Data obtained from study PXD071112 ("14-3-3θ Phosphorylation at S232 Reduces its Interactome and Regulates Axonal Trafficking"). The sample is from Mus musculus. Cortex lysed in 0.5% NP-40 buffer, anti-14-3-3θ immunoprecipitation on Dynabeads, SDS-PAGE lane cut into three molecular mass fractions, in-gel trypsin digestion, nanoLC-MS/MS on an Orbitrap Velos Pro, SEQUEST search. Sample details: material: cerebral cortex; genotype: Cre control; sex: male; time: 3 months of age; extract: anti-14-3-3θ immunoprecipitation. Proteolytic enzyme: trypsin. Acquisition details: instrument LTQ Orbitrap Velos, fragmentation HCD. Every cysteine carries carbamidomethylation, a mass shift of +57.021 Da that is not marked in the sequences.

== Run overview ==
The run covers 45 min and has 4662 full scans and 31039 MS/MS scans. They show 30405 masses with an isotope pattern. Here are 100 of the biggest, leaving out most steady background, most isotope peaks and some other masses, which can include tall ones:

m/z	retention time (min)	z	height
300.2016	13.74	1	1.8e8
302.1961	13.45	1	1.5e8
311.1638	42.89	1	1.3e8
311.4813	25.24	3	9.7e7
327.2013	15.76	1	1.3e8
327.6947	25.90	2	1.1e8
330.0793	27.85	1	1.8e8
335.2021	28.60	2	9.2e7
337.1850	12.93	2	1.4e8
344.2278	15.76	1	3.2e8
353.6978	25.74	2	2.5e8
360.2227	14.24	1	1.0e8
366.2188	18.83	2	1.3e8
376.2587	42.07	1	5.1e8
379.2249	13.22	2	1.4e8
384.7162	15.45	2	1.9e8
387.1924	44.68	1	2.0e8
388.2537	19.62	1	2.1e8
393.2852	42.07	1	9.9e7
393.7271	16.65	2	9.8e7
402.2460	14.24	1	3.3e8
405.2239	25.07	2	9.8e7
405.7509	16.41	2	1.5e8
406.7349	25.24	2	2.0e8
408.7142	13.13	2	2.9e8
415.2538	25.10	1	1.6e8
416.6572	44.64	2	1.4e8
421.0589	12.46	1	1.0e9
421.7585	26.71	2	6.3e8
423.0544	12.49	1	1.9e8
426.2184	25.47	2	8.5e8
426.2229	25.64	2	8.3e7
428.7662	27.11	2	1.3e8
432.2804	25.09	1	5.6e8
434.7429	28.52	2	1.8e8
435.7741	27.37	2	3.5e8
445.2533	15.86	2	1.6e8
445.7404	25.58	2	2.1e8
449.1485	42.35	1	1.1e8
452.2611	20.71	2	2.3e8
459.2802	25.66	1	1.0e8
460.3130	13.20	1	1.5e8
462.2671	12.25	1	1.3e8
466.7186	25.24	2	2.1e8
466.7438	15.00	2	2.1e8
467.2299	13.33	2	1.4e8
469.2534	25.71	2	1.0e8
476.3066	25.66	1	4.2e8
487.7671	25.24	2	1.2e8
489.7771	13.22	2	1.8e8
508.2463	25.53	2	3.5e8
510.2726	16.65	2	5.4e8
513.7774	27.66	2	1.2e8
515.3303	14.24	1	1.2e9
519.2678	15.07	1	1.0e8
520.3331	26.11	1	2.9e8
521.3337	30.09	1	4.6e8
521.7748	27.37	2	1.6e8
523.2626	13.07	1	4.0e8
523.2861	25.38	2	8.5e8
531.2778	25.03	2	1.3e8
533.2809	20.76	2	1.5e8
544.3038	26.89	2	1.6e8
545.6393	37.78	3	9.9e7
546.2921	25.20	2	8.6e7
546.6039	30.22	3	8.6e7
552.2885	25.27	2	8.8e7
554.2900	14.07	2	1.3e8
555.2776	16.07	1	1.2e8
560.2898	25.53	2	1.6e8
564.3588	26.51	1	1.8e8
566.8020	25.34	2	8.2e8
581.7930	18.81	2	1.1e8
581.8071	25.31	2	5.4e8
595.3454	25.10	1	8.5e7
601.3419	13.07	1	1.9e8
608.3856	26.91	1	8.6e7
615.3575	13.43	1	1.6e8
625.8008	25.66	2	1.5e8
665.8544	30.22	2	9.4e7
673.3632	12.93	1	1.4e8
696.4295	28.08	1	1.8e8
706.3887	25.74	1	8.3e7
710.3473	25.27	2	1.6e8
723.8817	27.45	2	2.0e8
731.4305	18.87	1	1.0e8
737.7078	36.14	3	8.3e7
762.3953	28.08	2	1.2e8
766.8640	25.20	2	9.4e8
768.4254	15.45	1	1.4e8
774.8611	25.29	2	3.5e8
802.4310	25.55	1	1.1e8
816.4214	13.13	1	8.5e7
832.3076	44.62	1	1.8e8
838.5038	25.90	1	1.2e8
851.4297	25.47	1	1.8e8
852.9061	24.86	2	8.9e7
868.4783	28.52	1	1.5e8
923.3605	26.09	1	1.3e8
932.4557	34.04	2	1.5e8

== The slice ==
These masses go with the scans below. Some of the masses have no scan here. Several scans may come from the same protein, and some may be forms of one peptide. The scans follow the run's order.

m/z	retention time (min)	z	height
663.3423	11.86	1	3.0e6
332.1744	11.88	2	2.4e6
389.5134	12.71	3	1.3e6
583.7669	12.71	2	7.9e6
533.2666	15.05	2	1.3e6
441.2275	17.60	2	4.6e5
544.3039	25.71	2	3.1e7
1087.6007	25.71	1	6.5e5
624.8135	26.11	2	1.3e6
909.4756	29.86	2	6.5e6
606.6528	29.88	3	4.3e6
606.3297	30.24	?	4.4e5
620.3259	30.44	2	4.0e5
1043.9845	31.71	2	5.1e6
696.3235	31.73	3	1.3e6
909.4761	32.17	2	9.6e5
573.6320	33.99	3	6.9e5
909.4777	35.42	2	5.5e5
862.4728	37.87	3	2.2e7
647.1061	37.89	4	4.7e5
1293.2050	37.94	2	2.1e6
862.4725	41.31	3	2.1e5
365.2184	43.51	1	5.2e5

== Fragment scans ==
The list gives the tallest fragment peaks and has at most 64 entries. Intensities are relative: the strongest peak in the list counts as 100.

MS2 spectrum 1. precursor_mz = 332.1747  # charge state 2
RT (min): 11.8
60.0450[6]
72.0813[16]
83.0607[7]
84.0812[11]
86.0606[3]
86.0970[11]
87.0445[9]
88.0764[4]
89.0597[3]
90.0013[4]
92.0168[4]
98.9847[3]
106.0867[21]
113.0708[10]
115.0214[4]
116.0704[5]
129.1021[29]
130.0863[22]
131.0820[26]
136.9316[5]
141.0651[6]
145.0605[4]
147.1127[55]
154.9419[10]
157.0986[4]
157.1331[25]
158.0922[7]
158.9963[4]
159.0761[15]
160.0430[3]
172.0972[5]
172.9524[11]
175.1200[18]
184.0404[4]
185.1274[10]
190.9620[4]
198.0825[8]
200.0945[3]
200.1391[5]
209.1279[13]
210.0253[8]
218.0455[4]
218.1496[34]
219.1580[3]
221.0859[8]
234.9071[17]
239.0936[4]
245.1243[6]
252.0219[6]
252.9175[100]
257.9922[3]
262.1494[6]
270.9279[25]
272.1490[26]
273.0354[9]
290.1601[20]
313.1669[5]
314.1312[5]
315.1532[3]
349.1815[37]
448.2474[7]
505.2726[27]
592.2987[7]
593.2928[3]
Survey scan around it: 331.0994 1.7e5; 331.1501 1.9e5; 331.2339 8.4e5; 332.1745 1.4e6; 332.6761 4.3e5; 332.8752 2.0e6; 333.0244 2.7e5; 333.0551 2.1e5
Peak labels:
175.1200  y1
262.1494  y2
349.1815  y3
448.2474  y4
505.2726  y5
592.2987  y6
159.0761  b2
158.0922  y1-NH3
245.1243  y2-NH3
141.0651  b2-H2O
131.0820  a2
60.0450  immonium S
72.0813  immonium V
Peptide call: ASGVSSR
Chance of being right: 99%

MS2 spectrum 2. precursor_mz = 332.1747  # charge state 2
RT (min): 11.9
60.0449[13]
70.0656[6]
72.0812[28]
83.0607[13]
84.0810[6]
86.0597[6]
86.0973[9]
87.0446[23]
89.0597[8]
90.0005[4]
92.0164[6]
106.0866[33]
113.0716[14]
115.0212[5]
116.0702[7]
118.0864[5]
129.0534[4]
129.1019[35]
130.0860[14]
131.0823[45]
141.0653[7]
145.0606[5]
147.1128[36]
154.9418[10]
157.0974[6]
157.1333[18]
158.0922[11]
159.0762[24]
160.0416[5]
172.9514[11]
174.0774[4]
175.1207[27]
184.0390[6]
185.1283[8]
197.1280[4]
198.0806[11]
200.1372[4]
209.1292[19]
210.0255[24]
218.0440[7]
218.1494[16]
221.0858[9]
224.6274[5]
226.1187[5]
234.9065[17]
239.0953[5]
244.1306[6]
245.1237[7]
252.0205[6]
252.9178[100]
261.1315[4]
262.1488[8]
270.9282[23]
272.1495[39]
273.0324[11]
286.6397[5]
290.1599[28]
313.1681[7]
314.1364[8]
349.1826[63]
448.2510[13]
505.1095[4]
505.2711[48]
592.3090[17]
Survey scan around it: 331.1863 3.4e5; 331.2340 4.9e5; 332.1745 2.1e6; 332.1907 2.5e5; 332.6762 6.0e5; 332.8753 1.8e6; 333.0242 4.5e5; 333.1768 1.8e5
The same precursor as scan 1 and at about the same time. The peaks in common include scan 1's b2, y1, y2, y3, y4, y5 and y6.
Peak labels:
175.1207  y1
262.1488  y2
349.1826  y3
448.2510  y4
224.6274  y4^2
505.2711  y5
592.3090  y6
159.0762  b2
158.0922  y1-NH3
245.1237  y2-NH3
244.1306  y5-H2O^2
141.0653  b2-H2O
131.0823  a2
60.0449  immonium S
72.0812  immonium V
Peptide call: ASGVSSR
Chance of being right: 99%

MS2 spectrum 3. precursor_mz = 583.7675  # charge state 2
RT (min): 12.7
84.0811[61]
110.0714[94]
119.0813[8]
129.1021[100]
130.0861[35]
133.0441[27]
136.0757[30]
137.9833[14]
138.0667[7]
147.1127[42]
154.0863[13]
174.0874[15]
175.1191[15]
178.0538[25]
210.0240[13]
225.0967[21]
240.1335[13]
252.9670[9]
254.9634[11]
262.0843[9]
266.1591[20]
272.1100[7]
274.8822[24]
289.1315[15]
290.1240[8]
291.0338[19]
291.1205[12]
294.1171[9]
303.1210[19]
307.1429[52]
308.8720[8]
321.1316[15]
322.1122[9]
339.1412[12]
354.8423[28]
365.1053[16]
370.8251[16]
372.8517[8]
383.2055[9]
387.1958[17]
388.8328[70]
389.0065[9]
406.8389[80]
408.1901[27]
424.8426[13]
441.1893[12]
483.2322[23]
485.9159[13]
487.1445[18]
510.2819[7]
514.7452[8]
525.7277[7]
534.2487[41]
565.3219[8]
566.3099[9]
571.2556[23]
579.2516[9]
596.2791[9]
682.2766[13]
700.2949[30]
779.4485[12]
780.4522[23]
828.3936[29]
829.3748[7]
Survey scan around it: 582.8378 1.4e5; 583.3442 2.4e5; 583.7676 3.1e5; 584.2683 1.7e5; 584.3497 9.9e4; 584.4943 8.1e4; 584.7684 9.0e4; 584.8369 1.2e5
Peak labels:
147.1127  y1
307.1429  y2
408.1901  y3
571.2556  y4
700.2949  y5
828.3936  y6
483.2322  y7^2
339.1412  b3
596.2791  b5
129.1021  y1-H2O
130.0861  y1-NH3
289.1315  y2-H2O
321.1316  b3-H2O
322.1122  b3-NH3
579.2516  b5-NH3
174.0874  a2
84.0811  immonium K-NH3
110.0714  immonium H
133.0441  immonium C(cam)
136.0757  immonium Y
Peptide call: NSHKEYTCK
Chance of being right: 99%

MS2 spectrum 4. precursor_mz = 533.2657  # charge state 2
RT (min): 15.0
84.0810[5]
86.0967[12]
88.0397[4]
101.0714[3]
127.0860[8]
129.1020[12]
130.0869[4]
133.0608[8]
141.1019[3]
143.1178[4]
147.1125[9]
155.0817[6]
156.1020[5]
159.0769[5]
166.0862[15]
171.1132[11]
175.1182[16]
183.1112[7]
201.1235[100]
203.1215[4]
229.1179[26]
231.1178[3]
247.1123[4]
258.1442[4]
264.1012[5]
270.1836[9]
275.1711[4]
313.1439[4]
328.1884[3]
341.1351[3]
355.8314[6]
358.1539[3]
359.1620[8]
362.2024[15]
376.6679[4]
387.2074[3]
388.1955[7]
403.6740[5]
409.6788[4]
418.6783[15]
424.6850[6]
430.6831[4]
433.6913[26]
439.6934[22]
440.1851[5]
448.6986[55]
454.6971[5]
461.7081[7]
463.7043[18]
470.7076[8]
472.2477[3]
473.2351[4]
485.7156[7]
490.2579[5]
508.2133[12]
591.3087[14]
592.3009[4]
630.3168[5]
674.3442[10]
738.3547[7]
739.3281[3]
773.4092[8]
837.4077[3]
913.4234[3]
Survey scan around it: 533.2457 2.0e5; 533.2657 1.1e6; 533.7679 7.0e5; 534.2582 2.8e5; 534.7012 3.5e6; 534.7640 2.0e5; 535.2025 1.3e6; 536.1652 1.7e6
Peak labels:
147.1125  y1
275.1711  y2
362.2024  y3
490.2579  y4
591.3087  y5
837.4077  y7
229.1179  b2
328.1884  b3
129.1020  y1-H2O
130.0869  y1-NH3
258.1442  y2-NH3
472.2477  y4-H2O
473.2351  y4-NH3
674.3442  y6-CH4SO
773.4092  y7-CH4SO
88.0397  a1
201.1235  a2
84.0810  immonium K-NH3
86.0967  immonium L/I
101.0714  immonium Q
Peptide call: DIVM[+15.9949]TQSQK
Chance of being right: 99%
From: Immunoglobulin kappa variable 6-13 (Igkv6-13, A0A0G2JGY3)

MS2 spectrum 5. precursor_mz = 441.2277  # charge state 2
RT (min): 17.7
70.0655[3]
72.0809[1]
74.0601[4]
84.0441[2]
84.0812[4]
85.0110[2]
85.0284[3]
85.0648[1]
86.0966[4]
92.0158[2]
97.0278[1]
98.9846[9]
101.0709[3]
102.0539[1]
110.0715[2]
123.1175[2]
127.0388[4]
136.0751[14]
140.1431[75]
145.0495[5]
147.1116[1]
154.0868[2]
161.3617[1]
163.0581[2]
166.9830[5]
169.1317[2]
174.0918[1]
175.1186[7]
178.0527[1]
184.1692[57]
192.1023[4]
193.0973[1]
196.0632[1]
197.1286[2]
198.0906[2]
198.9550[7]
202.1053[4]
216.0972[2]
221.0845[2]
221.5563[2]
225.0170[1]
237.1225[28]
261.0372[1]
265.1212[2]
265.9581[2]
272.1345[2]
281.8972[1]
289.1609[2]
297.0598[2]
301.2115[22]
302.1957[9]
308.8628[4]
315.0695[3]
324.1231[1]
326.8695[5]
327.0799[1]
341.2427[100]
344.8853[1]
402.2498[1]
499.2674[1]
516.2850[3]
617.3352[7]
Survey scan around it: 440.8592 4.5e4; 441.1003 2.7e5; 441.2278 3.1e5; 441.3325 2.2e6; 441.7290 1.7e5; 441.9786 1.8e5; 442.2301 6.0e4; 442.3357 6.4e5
Peak labels:
175.1186  y1
289.1609  y2
402.2498  y3
516.2850  y4
617.3352  y5
265.1212  b2
272.1345  y2-NH3
499.2674  y4-NH3
74.0601  a1
237.1225  a2
86.0966  immonium L/I
136.0751  immonium Y
Peptide call: TYTNLNR
Chance of being right: 70%
From: Tubulin alpha-1A chain (Tuba1a, P68369) (or a close relative), if the peptide is right

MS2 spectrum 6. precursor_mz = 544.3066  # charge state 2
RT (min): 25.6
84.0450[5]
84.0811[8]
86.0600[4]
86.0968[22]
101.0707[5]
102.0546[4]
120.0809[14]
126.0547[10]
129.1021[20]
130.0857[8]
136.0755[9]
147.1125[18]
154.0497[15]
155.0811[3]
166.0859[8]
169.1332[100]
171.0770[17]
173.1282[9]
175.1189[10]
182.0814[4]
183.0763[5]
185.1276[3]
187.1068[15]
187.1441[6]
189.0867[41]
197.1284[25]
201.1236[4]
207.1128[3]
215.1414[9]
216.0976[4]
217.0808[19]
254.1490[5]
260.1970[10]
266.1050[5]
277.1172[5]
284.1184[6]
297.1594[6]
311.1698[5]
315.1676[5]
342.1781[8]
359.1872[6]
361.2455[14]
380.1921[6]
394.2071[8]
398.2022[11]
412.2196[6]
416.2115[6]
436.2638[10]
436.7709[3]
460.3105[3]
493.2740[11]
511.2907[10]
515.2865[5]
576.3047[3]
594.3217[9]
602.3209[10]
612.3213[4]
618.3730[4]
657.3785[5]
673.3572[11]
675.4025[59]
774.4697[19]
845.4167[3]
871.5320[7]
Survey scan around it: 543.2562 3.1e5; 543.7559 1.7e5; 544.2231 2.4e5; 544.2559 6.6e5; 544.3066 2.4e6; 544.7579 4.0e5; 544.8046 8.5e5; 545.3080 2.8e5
Peak labels:
147.1125  y1
260.1970  y2
361.2455  y3
460.3105  y4
618.3730  y6
675.4025  y7
774.4697  y8
871.5320  y9
436.2638  y9^2
217.0808  b2
129.1021  y1-H2O
130.0857  y1-NH3
189.0867  a2
216.0976  internal GGT
254.1490  internal PVG
311.1698  internal PVGG
315.1676  internal VGGT
412.2196  internal PVGGT
84.0450  immonium E-H2O
84.0811  immonium K-NH3
86.0968  immonium L/I
102.0546  immonium E
Peptide call: SEPVGGTVTIK
Chance of being right: 90%

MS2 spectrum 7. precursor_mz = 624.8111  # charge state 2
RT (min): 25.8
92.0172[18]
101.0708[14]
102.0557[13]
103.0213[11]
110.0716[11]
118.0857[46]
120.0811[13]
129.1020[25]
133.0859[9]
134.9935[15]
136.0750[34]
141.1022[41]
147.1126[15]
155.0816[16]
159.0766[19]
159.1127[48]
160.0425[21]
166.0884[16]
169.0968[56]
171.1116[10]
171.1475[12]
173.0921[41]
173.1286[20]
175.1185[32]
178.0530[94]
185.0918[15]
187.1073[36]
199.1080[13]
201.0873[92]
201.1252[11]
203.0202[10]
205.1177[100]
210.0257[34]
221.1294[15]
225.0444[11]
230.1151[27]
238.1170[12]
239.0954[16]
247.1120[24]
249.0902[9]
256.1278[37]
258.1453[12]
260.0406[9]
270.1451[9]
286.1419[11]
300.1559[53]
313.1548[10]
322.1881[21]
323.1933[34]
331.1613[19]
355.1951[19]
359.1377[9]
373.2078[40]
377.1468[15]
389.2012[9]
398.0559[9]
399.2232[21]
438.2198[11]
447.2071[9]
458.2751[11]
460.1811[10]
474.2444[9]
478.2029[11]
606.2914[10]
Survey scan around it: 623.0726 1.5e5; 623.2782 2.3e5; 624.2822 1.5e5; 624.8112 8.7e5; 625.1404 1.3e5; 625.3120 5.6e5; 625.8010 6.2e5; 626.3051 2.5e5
Peak labels:
118.0857  y1
205.1177  y2
373.2078  y4
300.1559  b3
399.2232  b4
187.1073  y2-H2O
258.1453  y3-H2O
355.1951  y4-H2O
159.0766  a2
238.1170  internal PAS-H2O
256.1278  internal PAS
270.1451  internal TPA
331.1613  internal TQT
359.1377  internal M[+15.9949]TQ-H2O
377.1468  internal M[+15.9949]TQ
101.0708  immonium Q
Peptide call: ADIVM[+15.9949]TQTPASV
Chance of being right: 75%

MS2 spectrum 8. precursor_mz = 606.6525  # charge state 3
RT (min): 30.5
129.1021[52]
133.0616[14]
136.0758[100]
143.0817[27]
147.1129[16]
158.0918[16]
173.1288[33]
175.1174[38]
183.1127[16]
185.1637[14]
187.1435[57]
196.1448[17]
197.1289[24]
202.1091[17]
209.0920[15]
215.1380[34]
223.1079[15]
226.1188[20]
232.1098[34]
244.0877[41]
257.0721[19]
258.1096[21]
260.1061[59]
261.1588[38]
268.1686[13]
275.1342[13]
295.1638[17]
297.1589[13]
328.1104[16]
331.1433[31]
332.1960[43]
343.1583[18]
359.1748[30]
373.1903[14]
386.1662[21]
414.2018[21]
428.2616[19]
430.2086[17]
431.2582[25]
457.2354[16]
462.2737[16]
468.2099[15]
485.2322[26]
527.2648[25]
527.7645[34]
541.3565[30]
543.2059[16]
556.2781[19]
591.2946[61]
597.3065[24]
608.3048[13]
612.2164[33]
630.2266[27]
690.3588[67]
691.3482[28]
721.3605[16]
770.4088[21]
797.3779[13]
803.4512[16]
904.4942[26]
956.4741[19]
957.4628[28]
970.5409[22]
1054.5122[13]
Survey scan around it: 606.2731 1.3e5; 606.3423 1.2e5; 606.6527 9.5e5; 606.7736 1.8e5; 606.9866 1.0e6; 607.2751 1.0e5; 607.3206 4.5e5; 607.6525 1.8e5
Peak labels:
147.1129  y1
261.1588  y2
332.1960  y3
431.2582  y4
591.2946  y5
690.3588  y6
803.4512  y7
904.4942  y8
143.0817  b2
258.1096  b3
386.1662  b4
485.2322  b5
556.2781  b6
129.1021  y1-H2O
468.2099  b5-NH3
797.3779  b9-H2O
331.1433  internal CVA
359.1748  internal VCV
373.1903  internal IVC
414.2018  internal ADQV
Peptide call: AADQVATGTVTIVCVANK
Chance of being right: 99%

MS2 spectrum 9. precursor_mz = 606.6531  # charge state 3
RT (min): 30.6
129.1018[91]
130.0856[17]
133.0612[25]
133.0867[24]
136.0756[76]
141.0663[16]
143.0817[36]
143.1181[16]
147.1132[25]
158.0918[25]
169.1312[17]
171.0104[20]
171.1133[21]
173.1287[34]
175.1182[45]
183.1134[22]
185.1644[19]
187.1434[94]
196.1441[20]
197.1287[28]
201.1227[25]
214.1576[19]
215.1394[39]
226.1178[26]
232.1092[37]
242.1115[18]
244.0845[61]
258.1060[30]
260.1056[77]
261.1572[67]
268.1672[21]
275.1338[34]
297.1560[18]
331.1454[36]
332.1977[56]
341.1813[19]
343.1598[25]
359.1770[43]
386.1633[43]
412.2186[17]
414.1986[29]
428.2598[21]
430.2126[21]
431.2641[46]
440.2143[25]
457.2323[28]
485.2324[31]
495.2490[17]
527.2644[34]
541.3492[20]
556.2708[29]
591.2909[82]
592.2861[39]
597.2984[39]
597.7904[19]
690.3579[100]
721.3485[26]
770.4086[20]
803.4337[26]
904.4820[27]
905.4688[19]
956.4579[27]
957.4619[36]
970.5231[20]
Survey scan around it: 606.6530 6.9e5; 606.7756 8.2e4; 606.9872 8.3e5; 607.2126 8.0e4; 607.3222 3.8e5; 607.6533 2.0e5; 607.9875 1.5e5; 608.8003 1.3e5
The same precursor as scan 8 and at about the same time. Recurring here: that scan's y1, y2, y3, y4, y5, y6, y7 and y8.
Peak labels:
147.1132  y1
261.1572  y2
332.1977  y3
431.2641  y4
591.2909  y5
690.3579  y6
803.4337  y7
904.4820  y8
143.0817  b2
258.1060  b3
386.1633  b4
485.2324  b5
556.2708  b6
129.1018  y1-H2O
130.0856  y1-NH3
331.1454  internal CVA
343.1598  internal DQV
414.1986  internal ADQV
430.2126  internal VCVA
Peptide call: AADQVATGTVTIVCVANK
Chance of being right: 99%

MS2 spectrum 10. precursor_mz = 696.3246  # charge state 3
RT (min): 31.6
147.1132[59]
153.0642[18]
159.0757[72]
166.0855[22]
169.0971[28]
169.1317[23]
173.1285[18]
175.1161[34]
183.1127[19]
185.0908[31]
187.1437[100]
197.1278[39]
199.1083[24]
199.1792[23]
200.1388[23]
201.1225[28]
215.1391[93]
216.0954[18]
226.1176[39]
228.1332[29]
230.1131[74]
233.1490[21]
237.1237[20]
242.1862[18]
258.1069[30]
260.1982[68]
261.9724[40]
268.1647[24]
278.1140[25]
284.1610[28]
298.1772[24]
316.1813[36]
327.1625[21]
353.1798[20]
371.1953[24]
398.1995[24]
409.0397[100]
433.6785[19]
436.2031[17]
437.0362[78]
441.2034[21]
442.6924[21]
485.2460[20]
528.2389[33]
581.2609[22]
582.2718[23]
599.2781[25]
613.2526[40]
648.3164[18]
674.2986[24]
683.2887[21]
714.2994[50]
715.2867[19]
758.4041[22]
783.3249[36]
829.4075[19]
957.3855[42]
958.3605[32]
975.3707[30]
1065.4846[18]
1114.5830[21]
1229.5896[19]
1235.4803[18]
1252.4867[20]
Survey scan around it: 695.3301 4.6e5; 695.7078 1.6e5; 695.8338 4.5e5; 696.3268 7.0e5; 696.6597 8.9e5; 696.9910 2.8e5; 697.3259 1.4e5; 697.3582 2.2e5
Peak labels:
233.1490  y2
199.1083  b2
327.1625  b3
441.2034  b4
528.2389  b5
599.2781  b6
714.2994  b7
975.3707  b9
1252.4867  b11
215.1391  y2-H2O
316.1813  y3-H2O
581.2609  b6-H2O
957.3855  b9-H2O
958.3605  b9-NH3
1235.4803  b11-NH3
613.2526  internal PQNSAD
Peptide call: TPQNSADCTYNLSSTLTLT
Chance of being right: 99%

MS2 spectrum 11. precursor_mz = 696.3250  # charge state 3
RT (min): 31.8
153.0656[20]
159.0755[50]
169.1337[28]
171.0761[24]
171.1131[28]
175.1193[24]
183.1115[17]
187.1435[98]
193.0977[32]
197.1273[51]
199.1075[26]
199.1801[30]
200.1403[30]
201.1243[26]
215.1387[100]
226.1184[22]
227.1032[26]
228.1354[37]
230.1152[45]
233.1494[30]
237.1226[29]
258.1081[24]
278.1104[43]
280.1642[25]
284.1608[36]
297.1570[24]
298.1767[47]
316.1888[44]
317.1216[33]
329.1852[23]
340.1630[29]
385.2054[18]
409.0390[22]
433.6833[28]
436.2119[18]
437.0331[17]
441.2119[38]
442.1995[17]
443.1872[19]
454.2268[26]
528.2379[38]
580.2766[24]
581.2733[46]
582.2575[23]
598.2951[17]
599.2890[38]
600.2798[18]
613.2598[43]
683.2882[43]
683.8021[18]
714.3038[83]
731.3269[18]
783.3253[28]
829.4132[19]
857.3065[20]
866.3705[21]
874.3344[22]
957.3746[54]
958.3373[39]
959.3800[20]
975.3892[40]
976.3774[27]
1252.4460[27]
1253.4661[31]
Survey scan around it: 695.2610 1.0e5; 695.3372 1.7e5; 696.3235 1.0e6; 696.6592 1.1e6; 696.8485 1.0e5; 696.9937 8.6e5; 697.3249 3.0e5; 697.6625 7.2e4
The same precursor as scan 10 and at about the same time. Recurring here: scan 10's b2, b4, b5, b6, b7, b9 and y2.
Peak labels:
233.1494  y2
199.1075  b2
441.2119  b4
528.2379  b5
599.2890  b6
714.3038  b7
874.3344  b8
975.3892  b9
215.1387  y2-H2O
316.1888  y3-H2O
581.2733  b6-H2O
582.2575  b6-NH3
857.3065  b8-NH3
957.3746  b9-H2O
171.1131  a2
340.1630  internal PQN
613.2598  internal PQNSAD
Peptide call: TPQNSADCTYNLSSTLTLT
Chance of being right: 90%

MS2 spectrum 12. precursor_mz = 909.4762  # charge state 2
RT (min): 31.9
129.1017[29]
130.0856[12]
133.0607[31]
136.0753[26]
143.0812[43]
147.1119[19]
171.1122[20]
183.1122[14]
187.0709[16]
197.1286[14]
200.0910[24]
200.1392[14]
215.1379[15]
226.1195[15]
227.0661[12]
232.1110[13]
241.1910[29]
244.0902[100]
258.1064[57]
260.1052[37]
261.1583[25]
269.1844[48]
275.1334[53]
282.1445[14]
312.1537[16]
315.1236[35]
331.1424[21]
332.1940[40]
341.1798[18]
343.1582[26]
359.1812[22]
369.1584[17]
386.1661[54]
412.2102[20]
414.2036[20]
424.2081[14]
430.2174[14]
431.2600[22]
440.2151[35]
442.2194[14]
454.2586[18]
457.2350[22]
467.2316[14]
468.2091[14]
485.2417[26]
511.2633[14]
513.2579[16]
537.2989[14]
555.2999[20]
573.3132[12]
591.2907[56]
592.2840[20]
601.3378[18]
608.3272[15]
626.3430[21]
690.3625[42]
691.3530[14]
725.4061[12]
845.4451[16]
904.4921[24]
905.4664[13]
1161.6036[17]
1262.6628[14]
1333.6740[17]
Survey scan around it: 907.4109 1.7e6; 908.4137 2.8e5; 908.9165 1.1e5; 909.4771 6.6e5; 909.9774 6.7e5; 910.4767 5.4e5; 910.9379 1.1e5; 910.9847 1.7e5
The same neutral mass as scan 9, at another charge. Recurring here: scan 9's b5, y1, y2, y3, y4, y5, y6 and y8.
Peak labels:
147.1119  y1
261.1583  y2
332.1940  y3
431.2600  y4
591.2907  y5
690.3625  y6
904.4921  y8
1262.6628  y12
143.0812  b2
258.1064  b3
386.1661  b4
485.2417  b5
129.1017  y1-H2O
130.0856  y1-NH3
467.2316  b5-H2O
468.2091  b5-NH3
331.1424  internal CVA
343.1582  internal DQV
Peptide call: AADQVATGTVTIVCVANK
Chance of being right: 99%

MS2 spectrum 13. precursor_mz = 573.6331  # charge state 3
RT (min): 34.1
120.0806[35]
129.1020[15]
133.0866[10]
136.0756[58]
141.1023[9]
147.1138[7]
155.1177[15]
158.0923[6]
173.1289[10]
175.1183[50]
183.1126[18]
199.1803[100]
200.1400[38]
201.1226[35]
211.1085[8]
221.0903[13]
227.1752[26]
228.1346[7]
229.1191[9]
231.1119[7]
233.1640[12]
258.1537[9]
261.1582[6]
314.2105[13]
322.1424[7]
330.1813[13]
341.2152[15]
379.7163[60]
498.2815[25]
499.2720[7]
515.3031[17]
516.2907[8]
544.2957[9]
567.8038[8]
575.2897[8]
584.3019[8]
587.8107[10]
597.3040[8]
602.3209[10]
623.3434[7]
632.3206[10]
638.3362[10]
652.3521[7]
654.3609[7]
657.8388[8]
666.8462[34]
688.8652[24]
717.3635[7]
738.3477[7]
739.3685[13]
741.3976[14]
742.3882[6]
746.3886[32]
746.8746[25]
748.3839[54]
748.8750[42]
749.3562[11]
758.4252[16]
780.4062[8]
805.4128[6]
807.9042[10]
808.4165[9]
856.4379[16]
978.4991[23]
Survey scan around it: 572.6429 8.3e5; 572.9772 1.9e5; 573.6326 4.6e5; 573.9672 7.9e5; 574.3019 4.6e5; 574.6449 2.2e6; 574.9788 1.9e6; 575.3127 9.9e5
Peak labels:
175.1183  y1
516.2907  y4
780.4062  y6
978.4991  y8
567.8038  y9^2
632.3206  y10^2
688.8652  y11^2
746.3886  y12^2
228.1346  b2
741.3976  b6
158.0923  y1-NH3
498.2815  y4-H2O
499.2720  y4-NH3
211.1085  b2-NH3
200.1400  a2
136.0756  immonium Y
Peptide call: NLDIERPTYTNLNR
Chance of being right: 99%
From: Tubulin alpha-1A chain (Tuba1a, P68369) (or a close relative)

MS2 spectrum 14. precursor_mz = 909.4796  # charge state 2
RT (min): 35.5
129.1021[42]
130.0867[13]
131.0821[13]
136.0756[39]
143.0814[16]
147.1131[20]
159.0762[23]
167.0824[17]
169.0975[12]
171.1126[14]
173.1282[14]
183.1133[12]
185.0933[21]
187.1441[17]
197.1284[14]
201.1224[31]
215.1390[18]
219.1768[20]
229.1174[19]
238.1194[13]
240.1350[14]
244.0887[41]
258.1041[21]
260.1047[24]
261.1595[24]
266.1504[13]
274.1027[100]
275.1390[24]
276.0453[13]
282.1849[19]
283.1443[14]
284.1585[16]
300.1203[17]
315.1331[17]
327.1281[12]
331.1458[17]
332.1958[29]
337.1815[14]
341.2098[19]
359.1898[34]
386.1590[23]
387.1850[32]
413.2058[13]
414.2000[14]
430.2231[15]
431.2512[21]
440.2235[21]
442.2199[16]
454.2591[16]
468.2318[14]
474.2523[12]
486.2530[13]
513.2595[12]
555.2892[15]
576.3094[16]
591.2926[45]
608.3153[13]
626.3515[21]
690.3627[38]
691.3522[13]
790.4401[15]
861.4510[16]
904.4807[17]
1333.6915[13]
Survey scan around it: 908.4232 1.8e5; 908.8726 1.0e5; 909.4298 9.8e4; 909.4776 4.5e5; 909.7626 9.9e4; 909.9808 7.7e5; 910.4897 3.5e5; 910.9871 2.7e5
The same precursor as scan 12, but 4 min later. Recurring here: that scan's b2, b3, y1, y2, y3, y5, y6 and y8.
Peak labels:
147.1131  y1
261.1595  y2
332.1958  y3
591.2926  y5
690.3627  y6
904.4807  y8
1333.6915  y13
143.0814  b2
258.1041  b3
129.1021  y1-H2O
130.0867  y1-NH3
Peptide call: AADQVATGTVTIVCVANK
Chance of being right: 99%

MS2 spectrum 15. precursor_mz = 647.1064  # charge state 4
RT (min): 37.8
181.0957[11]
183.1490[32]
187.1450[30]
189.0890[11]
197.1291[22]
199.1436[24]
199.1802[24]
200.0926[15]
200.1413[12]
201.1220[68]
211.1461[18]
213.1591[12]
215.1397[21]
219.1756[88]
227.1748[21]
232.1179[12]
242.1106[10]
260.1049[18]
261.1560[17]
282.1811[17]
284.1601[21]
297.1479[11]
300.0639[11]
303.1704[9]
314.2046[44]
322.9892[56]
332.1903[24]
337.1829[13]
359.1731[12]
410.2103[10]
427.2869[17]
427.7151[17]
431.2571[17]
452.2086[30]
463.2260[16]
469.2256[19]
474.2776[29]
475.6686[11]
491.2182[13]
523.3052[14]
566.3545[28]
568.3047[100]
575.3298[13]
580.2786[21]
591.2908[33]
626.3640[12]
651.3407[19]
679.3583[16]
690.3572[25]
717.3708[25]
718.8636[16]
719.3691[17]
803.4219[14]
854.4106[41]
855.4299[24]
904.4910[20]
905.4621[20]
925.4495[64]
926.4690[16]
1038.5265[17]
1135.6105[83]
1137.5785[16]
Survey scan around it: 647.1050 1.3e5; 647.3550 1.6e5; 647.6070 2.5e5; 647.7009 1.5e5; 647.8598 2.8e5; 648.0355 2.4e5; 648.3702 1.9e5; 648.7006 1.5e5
Relative to scan 14, this peptide measures about 767.45 Da heavier. The peaks in common include that scan's y2, y3, y5, y6 and y8.
Peak labels:
261.1560  y2
332.1903  y3
431.2571  y4
591.2908  y5
690.3572  y6
904.4910  y8
201.1220  b2
314.2046  b3
427.2869  b4
1135.6105  b11-H2O
337.1829  internal PPAA
359.1731  internal VCV
452.2086  internal PPAAD
Peptide call: TVLIFPPAADQVATGTVTIVCVANK
Chance of being right: 90%

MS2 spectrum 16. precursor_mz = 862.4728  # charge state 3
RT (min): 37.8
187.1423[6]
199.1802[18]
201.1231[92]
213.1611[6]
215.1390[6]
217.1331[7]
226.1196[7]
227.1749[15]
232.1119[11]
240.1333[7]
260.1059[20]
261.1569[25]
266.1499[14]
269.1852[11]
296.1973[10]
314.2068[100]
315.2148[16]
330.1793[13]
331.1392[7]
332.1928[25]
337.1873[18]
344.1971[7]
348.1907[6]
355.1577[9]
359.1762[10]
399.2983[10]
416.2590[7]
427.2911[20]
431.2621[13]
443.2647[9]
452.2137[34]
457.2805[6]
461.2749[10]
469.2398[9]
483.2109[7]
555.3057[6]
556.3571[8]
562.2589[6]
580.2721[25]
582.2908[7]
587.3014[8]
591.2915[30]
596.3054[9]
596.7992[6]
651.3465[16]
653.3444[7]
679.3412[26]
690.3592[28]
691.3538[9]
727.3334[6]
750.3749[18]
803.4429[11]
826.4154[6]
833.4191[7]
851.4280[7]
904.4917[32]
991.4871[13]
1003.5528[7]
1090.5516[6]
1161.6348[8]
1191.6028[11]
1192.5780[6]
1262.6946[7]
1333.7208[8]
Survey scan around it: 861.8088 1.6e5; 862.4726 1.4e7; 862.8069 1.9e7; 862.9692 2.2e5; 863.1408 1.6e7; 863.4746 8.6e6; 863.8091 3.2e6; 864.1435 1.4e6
The same neutral mass as scan 15, in a different charge state and at about the same time. The peaks in common include that scan's b3, b4, y2, y3, y4, y5, y6 and y8.
Peak labels:
261.1569  y2
332.1928  y3
431.2621  y4
591.2915  y5
690.3592  y6
803.4429  y7
904.4917  y8
1003.5528  y9
1161.6348  y11
1333.7208  y13
201.1231  b2
314.2068  b3
427.2911  b4
296.1973  b3-H2O
399.2983  a4
187.1423  internal TI-CO
199.1802  internal LI-CO
213.1611  internal VL
215.1390  internal TI
227.1749  internal LI
232.1119  internal VC-CO
240.1333  internal PAA
260.1059  internal VC
266.1499  internal PPA
337.1873  internal PPAA
359.1762  internal VCV
452.2137  internal PPAAD
580.2721  internal PPAADQ
582.2908  internal PAADQV
Peptide call: TVLIFPPAADQVATGTVTIVCVANK
Chance of being right: 99%

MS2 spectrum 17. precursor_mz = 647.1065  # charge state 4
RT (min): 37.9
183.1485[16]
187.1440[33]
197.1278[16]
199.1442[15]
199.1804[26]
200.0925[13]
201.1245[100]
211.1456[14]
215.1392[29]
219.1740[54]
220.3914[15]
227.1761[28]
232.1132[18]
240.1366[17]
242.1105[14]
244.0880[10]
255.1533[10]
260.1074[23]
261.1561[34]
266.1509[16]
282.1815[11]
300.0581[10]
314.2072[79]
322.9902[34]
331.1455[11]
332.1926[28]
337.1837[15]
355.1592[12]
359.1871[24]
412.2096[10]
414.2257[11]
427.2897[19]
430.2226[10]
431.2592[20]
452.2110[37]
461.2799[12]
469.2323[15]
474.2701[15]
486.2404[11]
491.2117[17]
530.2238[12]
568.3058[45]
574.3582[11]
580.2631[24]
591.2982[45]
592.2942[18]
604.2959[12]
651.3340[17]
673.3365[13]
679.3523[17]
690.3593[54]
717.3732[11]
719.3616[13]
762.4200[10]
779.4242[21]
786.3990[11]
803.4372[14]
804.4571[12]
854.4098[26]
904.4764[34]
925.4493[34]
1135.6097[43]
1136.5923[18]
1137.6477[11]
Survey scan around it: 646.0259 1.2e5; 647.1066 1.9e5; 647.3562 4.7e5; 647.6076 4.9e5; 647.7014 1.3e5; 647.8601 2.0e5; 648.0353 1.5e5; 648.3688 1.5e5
The same neutral mass as scan 16, at another charge and at about the same time. Shared peaks include scan 16's b4, y2, y3, y4, y5, y6, y7 and y8.
Peak labels:
261.1561  y2
332.1926  y3
431.2592  y4
591.2982  y5
690.3593  y6
803.4372  y7
904.4764  y8
1136.5923  y22^2
201.1245  b2
314.2072  b3
427.2897  b4
574.3582  b5
673.3365  y6-NH3
1135.6097  b11-H2O
266.1509  internal PPA
331.1455  internal CVA
337.1837  internal PPAA
355.1592  internal PAAD
452.2110  internal PPAAD
Peptide call: TVLIFPPAADQVATGTVTIVCVANK
Chance of being right: 90%

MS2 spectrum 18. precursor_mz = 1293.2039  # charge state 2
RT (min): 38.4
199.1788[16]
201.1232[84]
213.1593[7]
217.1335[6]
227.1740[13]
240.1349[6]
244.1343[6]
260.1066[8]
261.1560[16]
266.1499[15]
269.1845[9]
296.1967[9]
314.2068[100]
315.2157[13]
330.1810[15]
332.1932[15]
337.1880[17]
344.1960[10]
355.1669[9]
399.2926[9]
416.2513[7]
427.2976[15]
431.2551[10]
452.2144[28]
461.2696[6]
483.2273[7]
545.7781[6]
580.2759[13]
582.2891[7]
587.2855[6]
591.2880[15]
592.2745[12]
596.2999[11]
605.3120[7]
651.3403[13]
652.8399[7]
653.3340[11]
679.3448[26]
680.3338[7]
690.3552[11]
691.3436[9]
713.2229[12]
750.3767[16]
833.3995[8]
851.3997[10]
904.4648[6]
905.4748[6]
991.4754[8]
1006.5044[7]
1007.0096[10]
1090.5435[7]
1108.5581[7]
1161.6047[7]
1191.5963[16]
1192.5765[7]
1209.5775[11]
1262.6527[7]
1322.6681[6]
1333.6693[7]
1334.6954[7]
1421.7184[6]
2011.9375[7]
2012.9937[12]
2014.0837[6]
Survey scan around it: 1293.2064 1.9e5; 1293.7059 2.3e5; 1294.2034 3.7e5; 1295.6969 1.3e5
The same neutral mass as scan 15, at another charge. The peaks in common include scan 15's b2, b3, b4, y2, y3, y4, y5 and y6.
Peak labels:
261.1560  y2
332.1932  y3
431.2551  y4
591.2880  y5
690.3552  y6
1262.6527  y12
201.1232  b2
314.2068  b3
427.2976  b4
296.1967  b3-H2O
399.2926  a4
240.1349  internal PAA
266.1499  internal PPA
337.1880  internal PPAA
452.2144  internal PPAAD
582.2891  internal PAADQV
Peptide call: TVLIFPPAADQVATGTVTIVCVANK
Chance of being right: 90%

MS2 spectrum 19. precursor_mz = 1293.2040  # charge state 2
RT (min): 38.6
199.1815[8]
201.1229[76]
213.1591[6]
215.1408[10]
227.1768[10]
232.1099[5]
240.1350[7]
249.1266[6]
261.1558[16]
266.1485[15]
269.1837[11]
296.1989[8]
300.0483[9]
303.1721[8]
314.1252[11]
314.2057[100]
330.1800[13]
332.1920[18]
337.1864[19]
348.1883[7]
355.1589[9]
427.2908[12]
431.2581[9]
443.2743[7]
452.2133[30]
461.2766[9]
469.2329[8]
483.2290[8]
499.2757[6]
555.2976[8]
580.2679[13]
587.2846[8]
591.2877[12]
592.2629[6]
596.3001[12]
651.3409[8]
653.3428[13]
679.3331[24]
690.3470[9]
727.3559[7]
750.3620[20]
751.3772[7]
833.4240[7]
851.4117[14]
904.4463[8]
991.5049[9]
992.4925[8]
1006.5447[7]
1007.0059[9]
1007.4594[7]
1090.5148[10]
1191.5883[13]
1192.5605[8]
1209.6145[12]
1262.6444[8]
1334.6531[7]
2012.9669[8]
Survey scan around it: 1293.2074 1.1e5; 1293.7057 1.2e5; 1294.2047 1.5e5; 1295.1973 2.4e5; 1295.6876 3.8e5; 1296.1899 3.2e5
The same precursor as scan 18 and at about the same time. Shared peaks include scan 18's b2, b3, b4, y2, y3, y4, y5 and y6.
Peak labels:
261.1558  y2
332.1920  y3
431.2581  y4
591.2877  y5
690.3470  y6
1006.5447  y20^2
201.1229  b2
314.2057  b3
427.2908  b4
296.1989  b3-H2O
240.1350  internal PAA
266.1485  internal PPA
337.1864  internal PPAA
355.1589  internal PAAD
452.2133  internal PPAAD
580.2679  internal PPAADQ
Peptide call: TVLIFPPAADQVATGTVTIVCVANK
Chance of being right: 90%

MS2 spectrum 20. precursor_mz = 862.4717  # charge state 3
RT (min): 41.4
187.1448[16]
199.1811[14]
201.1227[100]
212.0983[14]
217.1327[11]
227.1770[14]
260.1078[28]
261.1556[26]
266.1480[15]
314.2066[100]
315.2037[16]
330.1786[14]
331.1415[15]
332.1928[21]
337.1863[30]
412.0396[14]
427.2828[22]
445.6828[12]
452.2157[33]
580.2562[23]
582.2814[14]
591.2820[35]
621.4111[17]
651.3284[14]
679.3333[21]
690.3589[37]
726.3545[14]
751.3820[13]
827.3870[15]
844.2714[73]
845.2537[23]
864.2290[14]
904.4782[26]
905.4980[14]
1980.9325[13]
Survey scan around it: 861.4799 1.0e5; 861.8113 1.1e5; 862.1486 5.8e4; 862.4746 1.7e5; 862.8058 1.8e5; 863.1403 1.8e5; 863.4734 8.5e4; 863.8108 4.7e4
Same neutral mass as scan 18, in a different charge state, but 3 min later. The peaks in common include scan 18's b2, b3, y2, y3, y5 and y6.
Peak labels:
261.1556  y2
332.1928  y3
591.2820  y5
690.3589  y6
904.4782  y8
201.1227  b2
314.2066  b3
266.1480  internal PPA
331.1415  internal CVA
337.1863  internal PPAA
452.2157  internal PPAAD
Peptide call: TVLIFPPAADQVATGTVTIVCVANK
Chance of being right: 90%

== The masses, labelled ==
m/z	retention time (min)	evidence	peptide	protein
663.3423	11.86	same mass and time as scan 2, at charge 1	ASGVSSR	-
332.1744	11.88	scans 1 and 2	ASGVSSR	-
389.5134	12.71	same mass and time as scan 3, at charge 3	NSHKEYTCK	-
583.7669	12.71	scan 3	NSHKEYTCK	-
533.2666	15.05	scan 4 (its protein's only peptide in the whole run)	DIVM[+15.9949]TQSQK	Igkv6-13 (rests on one peptide)
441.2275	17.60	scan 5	TYTNLNR (uncertain)	Tuba1a (or a close relative), if the peptide is right
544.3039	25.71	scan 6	SEPVGGTVTIK	-
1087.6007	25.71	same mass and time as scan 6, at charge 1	SEPVGGTVTIK	-
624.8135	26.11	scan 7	ADIVM[+15.9949]TQTPASV (uncertain)	-
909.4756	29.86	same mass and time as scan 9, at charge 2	AADQVATGTVTIVCVANK	-
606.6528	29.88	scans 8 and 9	AADQVATGTVTIVCVANK	-
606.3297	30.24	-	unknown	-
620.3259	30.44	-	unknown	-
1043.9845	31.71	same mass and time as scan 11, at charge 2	TPQNSADCTYNLSSTLTLT	-
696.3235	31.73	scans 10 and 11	TPQNSADCTYNLSSTLTLT	-
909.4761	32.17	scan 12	AADQVATGTVTIVCVANK	-
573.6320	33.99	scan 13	NLDIERPTYTNLNR	Tuba1a (or a close relative)
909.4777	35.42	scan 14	AADQVATGTVTIVCVANK	-
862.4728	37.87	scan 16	TVLIFPPAADQVATGTVTIVCVANK	-
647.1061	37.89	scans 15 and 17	TVLIFPPAADQVATGTVTIVCVANK	-
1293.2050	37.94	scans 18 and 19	TVLIFPPAADQVATGTVTIVCVANK	-
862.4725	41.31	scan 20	TVLIFPPAADQVATGTVTIVCVANK	-
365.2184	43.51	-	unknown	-